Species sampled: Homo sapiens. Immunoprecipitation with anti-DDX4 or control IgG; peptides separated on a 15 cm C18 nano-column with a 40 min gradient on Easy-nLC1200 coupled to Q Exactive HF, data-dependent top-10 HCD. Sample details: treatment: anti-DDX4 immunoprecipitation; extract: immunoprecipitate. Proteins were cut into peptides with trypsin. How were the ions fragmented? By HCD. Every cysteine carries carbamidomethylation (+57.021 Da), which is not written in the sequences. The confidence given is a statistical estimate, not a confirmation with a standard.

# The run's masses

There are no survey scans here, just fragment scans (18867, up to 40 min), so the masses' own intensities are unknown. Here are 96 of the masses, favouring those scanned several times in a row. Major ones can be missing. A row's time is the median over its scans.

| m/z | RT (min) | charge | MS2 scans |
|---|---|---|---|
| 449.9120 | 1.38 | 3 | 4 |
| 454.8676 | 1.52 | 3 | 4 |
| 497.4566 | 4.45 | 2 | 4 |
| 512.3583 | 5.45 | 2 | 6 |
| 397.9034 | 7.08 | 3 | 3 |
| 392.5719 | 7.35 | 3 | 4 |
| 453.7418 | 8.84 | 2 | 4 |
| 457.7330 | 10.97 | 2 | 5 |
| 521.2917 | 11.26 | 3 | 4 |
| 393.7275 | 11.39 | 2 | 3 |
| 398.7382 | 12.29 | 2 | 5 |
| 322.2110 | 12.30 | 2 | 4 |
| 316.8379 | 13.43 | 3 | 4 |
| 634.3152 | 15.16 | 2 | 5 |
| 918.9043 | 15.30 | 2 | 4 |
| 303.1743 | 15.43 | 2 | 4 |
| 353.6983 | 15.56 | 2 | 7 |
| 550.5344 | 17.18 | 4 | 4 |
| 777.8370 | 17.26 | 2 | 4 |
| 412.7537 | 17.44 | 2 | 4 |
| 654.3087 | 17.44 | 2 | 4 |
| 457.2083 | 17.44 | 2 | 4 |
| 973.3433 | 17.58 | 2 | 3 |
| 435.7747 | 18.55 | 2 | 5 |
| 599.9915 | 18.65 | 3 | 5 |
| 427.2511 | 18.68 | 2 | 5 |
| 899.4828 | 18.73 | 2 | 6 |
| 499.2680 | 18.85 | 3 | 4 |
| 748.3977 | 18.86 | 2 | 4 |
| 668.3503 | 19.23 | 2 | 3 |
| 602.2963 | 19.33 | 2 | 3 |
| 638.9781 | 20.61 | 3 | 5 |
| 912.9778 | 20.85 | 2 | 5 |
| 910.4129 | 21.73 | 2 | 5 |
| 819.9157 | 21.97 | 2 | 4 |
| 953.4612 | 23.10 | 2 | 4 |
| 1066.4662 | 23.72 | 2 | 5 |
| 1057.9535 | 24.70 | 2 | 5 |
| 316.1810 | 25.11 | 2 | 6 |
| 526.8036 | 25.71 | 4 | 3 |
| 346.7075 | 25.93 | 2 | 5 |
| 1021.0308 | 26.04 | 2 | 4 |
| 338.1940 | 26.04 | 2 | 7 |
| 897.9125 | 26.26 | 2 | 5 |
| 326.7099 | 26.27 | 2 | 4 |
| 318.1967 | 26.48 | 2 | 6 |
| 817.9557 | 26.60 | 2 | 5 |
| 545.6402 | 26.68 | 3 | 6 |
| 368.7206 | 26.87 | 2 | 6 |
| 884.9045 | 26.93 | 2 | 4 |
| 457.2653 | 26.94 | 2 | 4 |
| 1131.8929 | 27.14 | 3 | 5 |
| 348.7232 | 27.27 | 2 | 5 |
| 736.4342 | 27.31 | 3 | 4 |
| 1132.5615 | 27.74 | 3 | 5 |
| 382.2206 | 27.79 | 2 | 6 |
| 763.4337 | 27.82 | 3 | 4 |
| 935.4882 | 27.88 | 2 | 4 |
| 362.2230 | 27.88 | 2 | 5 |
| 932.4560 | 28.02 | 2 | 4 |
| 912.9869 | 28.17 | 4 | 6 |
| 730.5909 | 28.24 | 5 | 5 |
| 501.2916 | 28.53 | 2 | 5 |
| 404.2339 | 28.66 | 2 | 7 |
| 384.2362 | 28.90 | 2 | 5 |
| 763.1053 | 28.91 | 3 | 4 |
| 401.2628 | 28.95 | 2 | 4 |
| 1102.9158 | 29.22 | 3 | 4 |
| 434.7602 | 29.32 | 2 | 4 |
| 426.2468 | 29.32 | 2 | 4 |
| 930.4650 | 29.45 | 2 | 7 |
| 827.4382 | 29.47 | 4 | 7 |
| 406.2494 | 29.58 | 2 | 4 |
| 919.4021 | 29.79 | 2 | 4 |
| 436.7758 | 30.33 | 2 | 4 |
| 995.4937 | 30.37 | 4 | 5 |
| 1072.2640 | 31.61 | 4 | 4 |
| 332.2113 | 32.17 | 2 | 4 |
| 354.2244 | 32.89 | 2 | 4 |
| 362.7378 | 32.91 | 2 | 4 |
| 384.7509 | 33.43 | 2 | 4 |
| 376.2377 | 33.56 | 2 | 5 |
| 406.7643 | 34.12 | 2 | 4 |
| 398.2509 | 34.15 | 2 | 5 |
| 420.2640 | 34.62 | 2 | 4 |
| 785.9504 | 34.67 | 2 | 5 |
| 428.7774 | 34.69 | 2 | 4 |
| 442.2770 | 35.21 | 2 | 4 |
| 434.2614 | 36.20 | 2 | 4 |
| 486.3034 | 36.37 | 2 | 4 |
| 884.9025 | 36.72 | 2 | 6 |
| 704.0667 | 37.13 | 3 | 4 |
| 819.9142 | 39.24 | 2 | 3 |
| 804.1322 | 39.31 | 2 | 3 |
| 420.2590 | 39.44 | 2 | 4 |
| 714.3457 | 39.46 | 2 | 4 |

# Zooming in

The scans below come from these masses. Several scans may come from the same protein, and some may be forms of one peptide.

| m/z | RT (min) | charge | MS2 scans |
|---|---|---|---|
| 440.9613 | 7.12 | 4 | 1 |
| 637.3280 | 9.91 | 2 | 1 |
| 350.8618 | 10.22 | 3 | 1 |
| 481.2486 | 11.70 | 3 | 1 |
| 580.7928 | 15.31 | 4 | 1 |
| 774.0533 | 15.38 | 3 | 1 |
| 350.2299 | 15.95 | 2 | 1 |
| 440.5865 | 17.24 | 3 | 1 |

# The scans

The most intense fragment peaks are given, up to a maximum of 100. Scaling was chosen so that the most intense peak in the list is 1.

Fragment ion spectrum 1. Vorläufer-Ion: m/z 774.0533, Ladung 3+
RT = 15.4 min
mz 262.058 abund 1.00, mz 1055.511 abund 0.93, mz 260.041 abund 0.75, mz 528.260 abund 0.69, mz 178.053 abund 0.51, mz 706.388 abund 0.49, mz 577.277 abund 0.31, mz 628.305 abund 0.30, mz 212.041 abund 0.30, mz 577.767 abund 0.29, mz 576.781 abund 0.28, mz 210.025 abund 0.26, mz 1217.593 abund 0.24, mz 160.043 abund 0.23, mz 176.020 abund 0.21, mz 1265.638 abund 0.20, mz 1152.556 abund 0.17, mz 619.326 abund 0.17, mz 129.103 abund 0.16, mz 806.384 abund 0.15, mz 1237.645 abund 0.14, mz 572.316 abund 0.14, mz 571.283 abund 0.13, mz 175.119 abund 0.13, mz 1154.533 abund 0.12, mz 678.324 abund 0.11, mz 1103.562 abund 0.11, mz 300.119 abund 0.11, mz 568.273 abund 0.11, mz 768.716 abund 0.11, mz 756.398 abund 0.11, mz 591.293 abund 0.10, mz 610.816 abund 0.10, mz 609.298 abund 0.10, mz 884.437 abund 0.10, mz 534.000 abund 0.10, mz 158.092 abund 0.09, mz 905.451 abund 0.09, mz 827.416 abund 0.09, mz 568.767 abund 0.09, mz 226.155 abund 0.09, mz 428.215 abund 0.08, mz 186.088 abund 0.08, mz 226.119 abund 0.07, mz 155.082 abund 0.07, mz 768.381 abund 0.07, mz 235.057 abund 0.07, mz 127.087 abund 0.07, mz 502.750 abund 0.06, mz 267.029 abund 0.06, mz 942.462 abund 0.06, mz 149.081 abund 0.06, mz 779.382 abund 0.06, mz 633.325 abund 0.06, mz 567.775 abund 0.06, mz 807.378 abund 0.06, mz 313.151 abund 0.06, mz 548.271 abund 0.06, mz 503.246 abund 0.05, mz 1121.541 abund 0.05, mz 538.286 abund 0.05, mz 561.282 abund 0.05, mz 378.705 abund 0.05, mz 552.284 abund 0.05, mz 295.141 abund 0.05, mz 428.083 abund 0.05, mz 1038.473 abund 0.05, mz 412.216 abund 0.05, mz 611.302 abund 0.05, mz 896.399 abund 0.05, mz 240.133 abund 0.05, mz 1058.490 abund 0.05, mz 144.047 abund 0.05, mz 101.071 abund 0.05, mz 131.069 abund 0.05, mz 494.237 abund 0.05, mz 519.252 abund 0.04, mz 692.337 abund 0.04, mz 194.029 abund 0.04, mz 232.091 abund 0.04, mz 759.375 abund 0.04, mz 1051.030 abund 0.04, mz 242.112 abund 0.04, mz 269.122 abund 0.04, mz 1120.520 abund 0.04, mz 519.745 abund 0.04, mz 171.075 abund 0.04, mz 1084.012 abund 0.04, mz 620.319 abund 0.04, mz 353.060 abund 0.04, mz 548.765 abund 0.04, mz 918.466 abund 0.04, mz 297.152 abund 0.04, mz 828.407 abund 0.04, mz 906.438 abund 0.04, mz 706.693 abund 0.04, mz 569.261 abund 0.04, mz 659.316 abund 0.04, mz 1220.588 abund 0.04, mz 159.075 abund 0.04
Peak annotations: y1 +R 175.119; y4 +MTS 494.237; y5 +P 591.293; y6 +S 678.324; y7 +Q 806.384; y8 +V 905.451; y11 +PSQ 1217.593; y11²⁺ 609.298; b2 +NA 186.088; b8 779.382; b10²⁺ +PQ 502.750; b11 +V 1103.562; b11²⁺ 552.284; a2 158.092; p-NH3³⁺ 768.381; Q immonium 101.071; p-NH3³⁺ 13C 768.716
Candidate sequences:
1. NASKGPHSPQVPSQVQSPMTSR (0.90)

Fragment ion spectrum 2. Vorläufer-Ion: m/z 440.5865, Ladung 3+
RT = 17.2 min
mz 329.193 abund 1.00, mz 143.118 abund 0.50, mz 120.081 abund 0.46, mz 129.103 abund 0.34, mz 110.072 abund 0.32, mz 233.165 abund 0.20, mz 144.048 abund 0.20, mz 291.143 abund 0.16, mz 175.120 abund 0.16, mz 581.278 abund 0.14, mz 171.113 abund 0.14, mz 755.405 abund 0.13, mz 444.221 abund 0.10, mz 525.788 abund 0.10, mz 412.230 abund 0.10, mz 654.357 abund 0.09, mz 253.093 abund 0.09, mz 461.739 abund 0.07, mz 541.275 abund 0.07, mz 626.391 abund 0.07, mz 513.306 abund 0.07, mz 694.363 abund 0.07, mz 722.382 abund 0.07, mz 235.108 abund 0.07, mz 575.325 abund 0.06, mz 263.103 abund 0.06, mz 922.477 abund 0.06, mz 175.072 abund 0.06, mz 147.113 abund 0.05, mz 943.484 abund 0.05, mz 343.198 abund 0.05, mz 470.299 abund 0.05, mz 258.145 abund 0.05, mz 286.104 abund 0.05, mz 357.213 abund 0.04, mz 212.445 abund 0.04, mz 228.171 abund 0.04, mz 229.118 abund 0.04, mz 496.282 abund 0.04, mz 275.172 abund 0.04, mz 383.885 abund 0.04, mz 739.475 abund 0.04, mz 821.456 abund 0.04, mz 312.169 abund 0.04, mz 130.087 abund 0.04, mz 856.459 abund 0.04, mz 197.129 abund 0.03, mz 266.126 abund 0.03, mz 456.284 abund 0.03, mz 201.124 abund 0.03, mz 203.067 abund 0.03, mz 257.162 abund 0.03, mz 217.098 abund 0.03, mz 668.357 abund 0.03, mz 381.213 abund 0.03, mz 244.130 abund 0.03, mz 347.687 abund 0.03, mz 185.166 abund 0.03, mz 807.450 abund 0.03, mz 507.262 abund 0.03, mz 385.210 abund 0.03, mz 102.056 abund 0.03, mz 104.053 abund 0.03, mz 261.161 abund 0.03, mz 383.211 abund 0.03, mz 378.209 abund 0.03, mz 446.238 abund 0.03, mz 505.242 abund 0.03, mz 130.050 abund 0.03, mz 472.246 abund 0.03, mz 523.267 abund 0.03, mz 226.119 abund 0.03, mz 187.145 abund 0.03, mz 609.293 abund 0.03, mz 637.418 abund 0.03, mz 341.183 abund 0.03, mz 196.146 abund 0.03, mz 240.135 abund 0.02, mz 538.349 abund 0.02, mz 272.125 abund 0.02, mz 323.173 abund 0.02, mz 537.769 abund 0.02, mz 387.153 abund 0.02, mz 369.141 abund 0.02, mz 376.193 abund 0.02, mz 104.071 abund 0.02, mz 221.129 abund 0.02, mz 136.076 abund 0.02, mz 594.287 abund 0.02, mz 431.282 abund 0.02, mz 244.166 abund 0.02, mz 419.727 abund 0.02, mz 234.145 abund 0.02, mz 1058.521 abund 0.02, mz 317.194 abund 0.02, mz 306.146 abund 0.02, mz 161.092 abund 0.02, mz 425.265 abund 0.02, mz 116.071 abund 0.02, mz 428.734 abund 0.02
Peak annotations: y1 +R 175.120; y3 +PG 329.193; y4 +D 444.221; y5 +H 581.278; y5²⁺ 291.143; y6 +I 694.363; y6²⁺ 347.687; y7 +I 807.450; y8 +D 922.477; y8²⁺ 461.739; y9²⁺ +K 525.788; y10²⁺ +V 575.325; y10³⁺ 383.885; b2 +GI 171.113; b5 +VKD 513.306; b6 +I 626.391; b7 +I 739.475; b9²⁺ +HD 496.282; y3-NH3 312.169; a2 143.118; internal-DI-CO 201.124; internal-VK 228.171; internal-DI 229.118; internal-KD 244.130; internal-HD 253.093; internal-VKD 343.198; internal-KDI 357.213; internal-IVKD 456.284; internal-KDII 470.299; H immonium 110.072
Candidate sequences:
1. GIVKDIIHDPGR (0.99)

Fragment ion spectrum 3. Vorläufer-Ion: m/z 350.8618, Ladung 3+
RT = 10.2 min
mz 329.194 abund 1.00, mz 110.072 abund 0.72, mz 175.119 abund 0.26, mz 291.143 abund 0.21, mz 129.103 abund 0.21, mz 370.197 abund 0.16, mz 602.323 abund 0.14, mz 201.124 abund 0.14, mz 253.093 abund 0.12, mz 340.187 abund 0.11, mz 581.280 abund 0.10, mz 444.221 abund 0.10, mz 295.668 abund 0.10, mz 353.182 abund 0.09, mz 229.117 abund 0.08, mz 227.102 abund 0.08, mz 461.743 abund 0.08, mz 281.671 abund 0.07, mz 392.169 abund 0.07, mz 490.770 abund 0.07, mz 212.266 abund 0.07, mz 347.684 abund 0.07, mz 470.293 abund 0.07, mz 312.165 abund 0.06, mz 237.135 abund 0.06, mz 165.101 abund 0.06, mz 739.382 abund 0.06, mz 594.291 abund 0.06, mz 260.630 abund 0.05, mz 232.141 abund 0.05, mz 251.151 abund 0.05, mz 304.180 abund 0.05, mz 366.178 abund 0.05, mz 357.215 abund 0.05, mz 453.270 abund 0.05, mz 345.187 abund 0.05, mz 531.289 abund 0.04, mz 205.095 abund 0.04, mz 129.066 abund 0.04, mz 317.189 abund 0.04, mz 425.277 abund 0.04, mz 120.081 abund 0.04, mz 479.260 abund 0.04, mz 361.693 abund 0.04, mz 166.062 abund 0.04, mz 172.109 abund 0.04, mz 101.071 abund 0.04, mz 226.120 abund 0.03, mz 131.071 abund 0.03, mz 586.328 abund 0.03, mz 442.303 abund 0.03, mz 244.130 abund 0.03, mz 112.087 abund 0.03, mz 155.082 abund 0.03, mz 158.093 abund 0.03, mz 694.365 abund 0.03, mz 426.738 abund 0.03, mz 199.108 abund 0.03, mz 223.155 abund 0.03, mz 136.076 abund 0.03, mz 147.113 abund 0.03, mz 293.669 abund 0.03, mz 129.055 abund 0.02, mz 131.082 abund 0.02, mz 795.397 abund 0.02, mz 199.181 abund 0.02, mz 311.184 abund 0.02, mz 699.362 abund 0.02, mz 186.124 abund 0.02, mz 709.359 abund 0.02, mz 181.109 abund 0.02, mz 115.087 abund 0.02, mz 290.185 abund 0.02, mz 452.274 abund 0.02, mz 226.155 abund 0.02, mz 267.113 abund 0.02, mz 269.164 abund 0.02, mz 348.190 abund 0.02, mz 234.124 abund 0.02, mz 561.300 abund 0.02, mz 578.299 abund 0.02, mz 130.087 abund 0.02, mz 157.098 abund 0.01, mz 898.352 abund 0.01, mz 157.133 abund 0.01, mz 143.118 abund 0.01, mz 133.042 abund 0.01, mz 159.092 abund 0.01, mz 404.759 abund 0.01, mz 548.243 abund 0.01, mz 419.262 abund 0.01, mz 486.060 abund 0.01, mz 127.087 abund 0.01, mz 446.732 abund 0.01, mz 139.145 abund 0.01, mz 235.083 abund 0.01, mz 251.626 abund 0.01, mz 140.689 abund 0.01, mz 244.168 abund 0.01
Relative to scan 2, the neutral mass is about 269.17 Da lighter. Recurring here: scan 2's y1, y3, y4, y5, y5²⁺, y6, y6²⁺ and y8²⁺. Moved by the same mass, divided by the ion's charge: that scan's b5 to 244.130 (b2 here), b6 to 357.215 (b3 here), b7 to 470.293 (b4 here), b9²⁺ to 361.693 (b6²⁺ here).
Peak annotations: y1 +R 175.119; y2 +G 232.141; y3 +P 329.194; y3²⁺ 165.101; y4 +D 444.221; y5 +H 581.280; y5²⁺ 291.143; y6 +I 694.365; y6²⁺ 347.684; y8²⁺ +DI 461.743; b2 +KD 244.130; b3 +I 357.215; b4 +I 470.293; b5²⁺ +H 304.180; b6²⁺ +D 361.693; y1-NH3 158.093; y3-H2O 311.184; y3-NH3 312.165; b2-H2O 226.120; b2-NH3 227.102; b3-NH3 340.187; b4-NH3 453.270; b5-NH3²⁺ 295.668; b6-NH3²⁺ 353.182; a4 442.303; p-NH3³⁺ 345.187; internal-PG-CO 127.087; internal-PG 155.082; internal-DI-CO 201.124; internal-IH-CO 223.155; internal-DI 229.117; internal-IH 251.151; internal-HD 253.093; internal-IHD 366.178; internal-DIIH 479.260; H immonium 110.072; R-NH3 immonium 112.087
Candidate sequences:
1. KDIIHDPGR (0.99)

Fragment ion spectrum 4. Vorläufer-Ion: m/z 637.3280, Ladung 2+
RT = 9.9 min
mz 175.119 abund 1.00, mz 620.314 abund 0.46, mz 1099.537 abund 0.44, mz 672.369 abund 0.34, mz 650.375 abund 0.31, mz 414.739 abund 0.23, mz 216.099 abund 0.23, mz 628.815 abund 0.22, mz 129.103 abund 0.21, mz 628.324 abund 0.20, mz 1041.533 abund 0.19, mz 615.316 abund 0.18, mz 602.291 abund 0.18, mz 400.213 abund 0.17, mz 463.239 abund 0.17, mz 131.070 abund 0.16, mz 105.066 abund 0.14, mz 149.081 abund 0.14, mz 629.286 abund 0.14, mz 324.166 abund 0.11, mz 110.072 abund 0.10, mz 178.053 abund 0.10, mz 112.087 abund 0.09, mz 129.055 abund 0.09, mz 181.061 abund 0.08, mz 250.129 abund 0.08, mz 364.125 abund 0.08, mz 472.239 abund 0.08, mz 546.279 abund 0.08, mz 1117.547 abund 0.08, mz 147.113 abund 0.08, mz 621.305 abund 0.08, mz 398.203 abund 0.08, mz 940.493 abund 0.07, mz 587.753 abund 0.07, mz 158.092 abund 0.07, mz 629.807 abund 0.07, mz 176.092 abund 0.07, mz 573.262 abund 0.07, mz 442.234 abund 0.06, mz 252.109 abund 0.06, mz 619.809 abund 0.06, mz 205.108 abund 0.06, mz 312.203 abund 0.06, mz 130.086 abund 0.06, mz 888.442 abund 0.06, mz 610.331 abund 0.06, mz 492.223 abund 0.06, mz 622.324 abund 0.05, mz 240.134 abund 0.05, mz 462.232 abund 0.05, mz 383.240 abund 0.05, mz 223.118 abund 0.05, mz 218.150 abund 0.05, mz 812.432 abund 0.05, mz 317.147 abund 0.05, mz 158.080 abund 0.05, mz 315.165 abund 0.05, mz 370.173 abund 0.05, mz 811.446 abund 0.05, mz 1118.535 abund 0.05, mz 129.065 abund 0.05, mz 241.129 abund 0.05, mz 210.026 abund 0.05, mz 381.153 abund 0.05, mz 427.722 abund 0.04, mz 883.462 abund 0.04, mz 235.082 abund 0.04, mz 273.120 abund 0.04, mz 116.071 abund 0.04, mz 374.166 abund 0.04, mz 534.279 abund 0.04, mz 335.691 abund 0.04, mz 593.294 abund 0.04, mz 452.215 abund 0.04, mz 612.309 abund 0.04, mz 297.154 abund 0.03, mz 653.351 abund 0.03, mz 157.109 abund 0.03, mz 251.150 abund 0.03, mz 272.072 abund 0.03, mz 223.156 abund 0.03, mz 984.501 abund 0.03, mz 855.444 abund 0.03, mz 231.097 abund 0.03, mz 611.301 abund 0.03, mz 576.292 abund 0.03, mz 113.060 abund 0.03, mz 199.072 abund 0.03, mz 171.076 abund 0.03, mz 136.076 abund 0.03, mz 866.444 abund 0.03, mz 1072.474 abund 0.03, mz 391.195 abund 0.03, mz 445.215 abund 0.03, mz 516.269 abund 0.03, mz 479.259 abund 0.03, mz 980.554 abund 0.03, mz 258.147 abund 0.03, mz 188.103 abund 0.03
Peak annotations: y1 +R 175.119; y3 +TD 391.195; y4 +A 462.232; y6 +PL 672.369; y7²⁺ +R 414.739; y8²⁺ +E 479.259; b2 +SQ 216.099; b3 +T 317.147; b5 +ER 602.291; b7 +PL 812.432; b8 +A 883.462; b8²⁺ 442.234; b9 +T 984.501; b10 +D 1099.537; y1-H2O 157.109; y1-NH3 158.092; y2-NH3 273.120; y3-NH3 374.166; y7-NH3 811.446; y8-NH3 940.493; y9-NH3 1041.533; b2-NH3 199.072; b7-NH3²⁺ 398.203; b8-NH3 866.444; a2 188.103; p-H2O²⁺ 628.324; p-NH3²⁺ 628.815; internal-TE 231.097; R-NH3 immonium 112.087
Candidate sequences:
1. SQTERPLATDR (0.99)

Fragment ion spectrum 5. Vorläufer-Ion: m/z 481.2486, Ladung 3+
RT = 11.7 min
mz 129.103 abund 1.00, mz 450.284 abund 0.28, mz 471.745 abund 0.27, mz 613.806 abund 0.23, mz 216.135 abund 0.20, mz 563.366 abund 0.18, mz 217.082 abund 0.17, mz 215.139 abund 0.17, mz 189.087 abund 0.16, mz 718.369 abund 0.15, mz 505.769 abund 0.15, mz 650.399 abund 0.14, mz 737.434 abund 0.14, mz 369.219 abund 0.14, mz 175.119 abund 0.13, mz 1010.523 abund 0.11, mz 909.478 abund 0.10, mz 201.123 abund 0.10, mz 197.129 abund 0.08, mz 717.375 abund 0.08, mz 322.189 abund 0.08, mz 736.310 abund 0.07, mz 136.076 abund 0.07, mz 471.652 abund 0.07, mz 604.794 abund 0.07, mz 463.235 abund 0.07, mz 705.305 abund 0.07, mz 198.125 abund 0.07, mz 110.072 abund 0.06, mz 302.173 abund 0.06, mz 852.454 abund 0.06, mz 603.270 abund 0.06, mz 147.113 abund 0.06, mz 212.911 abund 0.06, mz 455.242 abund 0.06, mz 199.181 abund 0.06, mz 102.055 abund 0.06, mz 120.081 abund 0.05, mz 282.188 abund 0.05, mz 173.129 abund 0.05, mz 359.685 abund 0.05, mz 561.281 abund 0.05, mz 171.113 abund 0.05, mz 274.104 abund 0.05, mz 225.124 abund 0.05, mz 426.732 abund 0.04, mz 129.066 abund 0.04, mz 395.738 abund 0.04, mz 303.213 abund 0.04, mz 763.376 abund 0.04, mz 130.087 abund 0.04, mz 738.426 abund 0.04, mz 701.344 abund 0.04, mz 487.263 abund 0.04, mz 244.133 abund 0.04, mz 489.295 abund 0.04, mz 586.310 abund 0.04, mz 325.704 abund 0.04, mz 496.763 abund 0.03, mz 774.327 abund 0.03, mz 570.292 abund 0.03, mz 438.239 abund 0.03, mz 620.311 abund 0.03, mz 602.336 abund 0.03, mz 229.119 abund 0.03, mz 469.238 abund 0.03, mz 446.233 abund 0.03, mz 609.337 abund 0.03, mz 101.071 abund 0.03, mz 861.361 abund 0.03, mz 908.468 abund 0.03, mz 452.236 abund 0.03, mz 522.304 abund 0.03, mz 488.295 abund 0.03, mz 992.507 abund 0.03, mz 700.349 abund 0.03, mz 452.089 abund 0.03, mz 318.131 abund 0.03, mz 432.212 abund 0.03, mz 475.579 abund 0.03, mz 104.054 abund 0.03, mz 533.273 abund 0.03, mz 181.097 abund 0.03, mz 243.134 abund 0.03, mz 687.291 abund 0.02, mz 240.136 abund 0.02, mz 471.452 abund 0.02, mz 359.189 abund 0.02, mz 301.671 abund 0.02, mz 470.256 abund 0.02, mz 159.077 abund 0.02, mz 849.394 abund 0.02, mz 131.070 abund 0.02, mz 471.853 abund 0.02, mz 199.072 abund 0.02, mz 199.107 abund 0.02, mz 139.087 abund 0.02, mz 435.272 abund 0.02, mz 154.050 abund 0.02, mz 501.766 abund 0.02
Peak annotations: y1 +K 147.113; y2 +R 303.213; y3 +F 450.284; y4 +I 563.366; y4²⁺ 282.188; y5 +S 650.399; y5²⁺ 325.704; y6 +S 737.434; y6²⁺ 369.219; y7 +D 852.454; y7²⁺ 426.732; y8 +G 909.478; y8²⁺ 455.242; y9 +T 1010.523; y9²⁺ 505.769; y10²⁺ +E 570.292; y11²⁺ +S 613.806; y12³⁺ +K 452.236; b2 +SK 216.135; b4 +SE 432.212; b7 +TGD 705.305; y1-H2O 129.103; y1-NH3 130.087; y8-H2O²⁺ 446.233; y9-H2O 992.507; y9-H2O²⁺ 496.763; y10-H2O²⁺ 561.281; y11-H2O²⁺ 604.794; b2-H2O 198.125; b2-NH3 199.107; b7-H2O 687.291; b8-H2O 774.327; b9-H2O 861.361; p-NH3³⁺ 475.579; internal-TGD 274.104; internal-SET 318.131; E immonium 102.055; F immonium 120.081
Candidate sequences:
1. SKSETGDSSIFRK (0.99)

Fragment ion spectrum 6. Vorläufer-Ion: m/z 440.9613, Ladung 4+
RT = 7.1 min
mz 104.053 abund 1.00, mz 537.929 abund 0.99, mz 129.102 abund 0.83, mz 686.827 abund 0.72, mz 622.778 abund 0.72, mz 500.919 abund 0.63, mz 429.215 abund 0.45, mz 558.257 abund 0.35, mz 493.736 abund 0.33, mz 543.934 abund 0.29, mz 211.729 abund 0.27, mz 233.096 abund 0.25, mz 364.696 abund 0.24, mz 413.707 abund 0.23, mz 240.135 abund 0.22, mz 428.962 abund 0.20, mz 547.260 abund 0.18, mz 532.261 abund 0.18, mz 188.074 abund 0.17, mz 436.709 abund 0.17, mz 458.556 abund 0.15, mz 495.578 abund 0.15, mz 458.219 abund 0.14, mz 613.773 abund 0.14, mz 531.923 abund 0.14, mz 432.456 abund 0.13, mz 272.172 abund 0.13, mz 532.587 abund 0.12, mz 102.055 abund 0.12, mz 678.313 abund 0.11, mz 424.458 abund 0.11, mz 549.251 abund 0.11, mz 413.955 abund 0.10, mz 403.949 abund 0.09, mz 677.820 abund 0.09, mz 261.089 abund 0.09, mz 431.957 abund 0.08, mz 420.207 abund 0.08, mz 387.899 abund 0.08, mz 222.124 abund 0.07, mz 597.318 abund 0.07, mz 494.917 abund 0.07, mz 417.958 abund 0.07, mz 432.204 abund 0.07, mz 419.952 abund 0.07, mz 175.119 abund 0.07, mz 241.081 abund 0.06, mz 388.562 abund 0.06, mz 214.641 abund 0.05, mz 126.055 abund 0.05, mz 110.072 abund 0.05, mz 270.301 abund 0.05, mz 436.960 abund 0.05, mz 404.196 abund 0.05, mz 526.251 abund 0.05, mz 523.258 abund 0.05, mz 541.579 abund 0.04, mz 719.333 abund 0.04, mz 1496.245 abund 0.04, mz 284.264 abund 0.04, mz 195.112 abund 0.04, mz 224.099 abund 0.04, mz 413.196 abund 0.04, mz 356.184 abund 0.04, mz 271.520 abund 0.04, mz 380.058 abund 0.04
Peak annotations: y1 +R 175.119; y2 +P 272.172; y3²⁺ +R 214.641; y6²⁺ +NGE 364.696; y7²⁺ +E 429.215; y8²⁺ +E 493.736; y9²⁺ +E 558.257; y10²⁺ +E 622.778; y11²⁺ +K 686.827; y11³⁺ 458.219; y12³⁺ +K 500.919; y13³⁺ +E 543.934; b2 +ME 261.089; y5-NH3 597.318; y6-NH3²⁺ 356.184; y7-H2O²⁺ 420.207; y9-H2O²⁺ 549.251; y10-H2O²⁺ 613.773; y11-H2O²⁺ 677.820; y11-NH3²⁺ 678.313; a2 233.096; p-NH3⁴⁺ 436.709; E immonium 102.055; M immonium 104.053; p-NH3⁴⁺ 13C 436.960; y11³⁺ 13C 458.556
Candidate sequences:
1. MEKKEEEENGERPR (0.99)

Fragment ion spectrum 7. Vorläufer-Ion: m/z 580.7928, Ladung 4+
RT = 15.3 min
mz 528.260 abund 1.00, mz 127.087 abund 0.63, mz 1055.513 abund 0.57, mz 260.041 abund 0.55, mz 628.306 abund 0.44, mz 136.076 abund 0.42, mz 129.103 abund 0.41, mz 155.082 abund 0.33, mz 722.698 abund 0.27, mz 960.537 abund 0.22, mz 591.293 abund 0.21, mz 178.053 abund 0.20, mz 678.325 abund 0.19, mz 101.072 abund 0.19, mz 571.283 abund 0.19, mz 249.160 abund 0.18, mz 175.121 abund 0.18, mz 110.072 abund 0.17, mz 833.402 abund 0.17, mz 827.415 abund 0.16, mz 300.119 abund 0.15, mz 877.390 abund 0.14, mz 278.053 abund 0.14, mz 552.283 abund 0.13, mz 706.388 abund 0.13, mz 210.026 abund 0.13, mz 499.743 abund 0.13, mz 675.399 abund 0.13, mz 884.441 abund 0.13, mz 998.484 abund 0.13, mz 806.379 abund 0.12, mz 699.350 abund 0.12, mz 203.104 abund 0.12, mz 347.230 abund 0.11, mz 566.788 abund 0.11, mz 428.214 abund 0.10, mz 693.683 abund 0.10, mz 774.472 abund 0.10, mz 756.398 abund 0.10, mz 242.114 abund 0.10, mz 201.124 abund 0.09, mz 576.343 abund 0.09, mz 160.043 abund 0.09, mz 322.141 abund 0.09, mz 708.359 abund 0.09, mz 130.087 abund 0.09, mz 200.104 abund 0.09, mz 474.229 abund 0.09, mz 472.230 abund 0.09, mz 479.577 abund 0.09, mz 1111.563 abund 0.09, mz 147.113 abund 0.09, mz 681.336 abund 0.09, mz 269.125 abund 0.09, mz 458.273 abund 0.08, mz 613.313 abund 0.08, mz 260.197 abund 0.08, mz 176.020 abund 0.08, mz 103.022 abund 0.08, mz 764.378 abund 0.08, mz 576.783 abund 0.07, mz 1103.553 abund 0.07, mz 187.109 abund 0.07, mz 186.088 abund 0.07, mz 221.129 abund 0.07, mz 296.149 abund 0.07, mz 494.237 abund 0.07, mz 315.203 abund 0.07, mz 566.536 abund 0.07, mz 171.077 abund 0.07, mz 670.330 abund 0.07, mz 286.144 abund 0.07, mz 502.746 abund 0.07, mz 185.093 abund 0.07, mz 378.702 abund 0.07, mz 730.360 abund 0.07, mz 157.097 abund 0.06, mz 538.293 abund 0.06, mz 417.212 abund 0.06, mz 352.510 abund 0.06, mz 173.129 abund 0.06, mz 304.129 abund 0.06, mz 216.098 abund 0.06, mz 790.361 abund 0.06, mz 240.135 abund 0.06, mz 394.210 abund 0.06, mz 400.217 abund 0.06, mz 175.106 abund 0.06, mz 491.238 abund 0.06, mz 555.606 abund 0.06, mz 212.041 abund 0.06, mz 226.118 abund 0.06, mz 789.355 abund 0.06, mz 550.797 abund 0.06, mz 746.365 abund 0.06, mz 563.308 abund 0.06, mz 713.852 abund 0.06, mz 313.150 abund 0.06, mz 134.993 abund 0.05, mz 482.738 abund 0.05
Same neutral mass as scan 1, in a different charge state and at about the same time. Shared peaks include scan 1's b10²⁺, b11, b11²⁺, y1, y4, y5, y6 and y7.
Peak annotations: y1 +R 175.121; y4 +MTS 494.237; y5 +P 591.293; y5²⁺ 296.149; y6 +S 678.325; y7 +Q 806.379; b2 +NA 186.088; b10²⁺ 502.746; b11 +V 1103.553; b11²⁺ 552.283; b14²⁺ +PSQ 708.359; y7-NH3 789.355; y13-H2O²⁺ 713.852; b14-H2O²⁺ 699.350; Q immonium 101.072; H immonium 110.072
Candidate sequences:
1. NASKGPHSPQVPSQVQSPMTSR (0.90)

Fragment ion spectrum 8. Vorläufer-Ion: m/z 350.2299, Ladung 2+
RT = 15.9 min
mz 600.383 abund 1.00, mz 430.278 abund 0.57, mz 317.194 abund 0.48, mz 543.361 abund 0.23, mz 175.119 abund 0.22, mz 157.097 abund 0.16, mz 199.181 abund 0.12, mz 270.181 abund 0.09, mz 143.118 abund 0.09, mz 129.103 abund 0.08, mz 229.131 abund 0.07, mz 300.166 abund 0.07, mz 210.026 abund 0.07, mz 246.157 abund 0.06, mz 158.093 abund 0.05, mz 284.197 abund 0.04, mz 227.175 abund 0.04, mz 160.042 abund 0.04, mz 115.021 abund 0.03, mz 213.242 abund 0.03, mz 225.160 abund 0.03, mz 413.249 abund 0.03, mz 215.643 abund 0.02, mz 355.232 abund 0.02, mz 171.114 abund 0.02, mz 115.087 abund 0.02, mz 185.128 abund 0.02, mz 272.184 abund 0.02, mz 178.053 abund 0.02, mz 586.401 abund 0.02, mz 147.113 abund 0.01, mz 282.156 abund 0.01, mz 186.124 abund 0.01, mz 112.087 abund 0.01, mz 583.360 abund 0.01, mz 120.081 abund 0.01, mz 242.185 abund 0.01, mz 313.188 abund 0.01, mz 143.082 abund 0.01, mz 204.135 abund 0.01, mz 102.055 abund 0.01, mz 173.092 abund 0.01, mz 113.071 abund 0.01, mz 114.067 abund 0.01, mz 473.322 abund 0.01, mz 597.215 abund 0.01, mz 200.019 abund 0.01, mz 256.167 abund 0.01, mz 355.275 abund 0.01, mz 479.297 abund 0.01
Peak annotations: y1 +R 175.119; y2 +A 246.157; y3 +A 317.194; y4 +I 430.278; y4²⁺ 215.643; y5 +L 543.361; y5²⁺ 272.184; y6 +G 600.383; b2 +VG 157.097; b3 +L 270.181; y1-NH3 158.093; y2-NH3 229.131; y3-NH3 300.166; y4-NH3 413.249; y6-NH3 583.360; a2 129.103; a3 242.185; internal-AA-CO 115.087; internal-AA 143.082; internal-GL-CO 143.118; internal-GL 171.114; internal-IA 185.128; internal-LI-CO 199.181; internal-LI 227.175; internal-IAA 256.167; internal-GLI 284.197; internal-GLIA 355.232; R-NH3 immonium 112.087
Candidate sequences:
1. VGLIAAR (0.99)

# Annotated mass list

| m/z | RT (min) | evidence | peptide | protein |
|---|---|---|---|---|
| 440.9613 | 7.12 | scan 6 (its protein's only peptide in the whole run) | MEKKEEEENGERPR | PHF14 (rests on one peptide) |
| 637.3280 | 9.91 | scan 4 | SQTERPLATDR | SIPA1L1 |
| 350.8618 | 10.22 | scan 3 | KDIIHDPGR | RPL8 |
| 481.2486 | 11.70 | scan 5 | SKSETGDSSIFRK | SIPA1L1 |
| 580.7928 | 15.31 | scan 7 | NASKGPHSPQVPSQVQSPMTSR | SIPA1L1 |
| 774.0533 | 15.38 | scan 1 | NASKGPHSPQVPSQVQSPMTSR | SIPA1L1 |
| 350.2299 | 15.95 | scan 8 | VGLIAAR | RPL8 |
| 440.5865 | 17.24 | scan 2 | GIVKDIIHDPGR | RPL8 |

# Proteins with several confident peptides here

- Scans 1, 4, 5 and 7: 3 peptides of Signal-induced proliferation-associated 1-like protein 1 (SIPA1L1, O43166). These scans cover residues 7-17, 286-298 and 1071-1092 of its 1804 residues.
- Scans 2, 3 and 8: 3 peptides of Large ribosomal subunit protein uL2 (RPL8, P62917). These scans cover residues 43-54 and 235-241 of its 257 residues.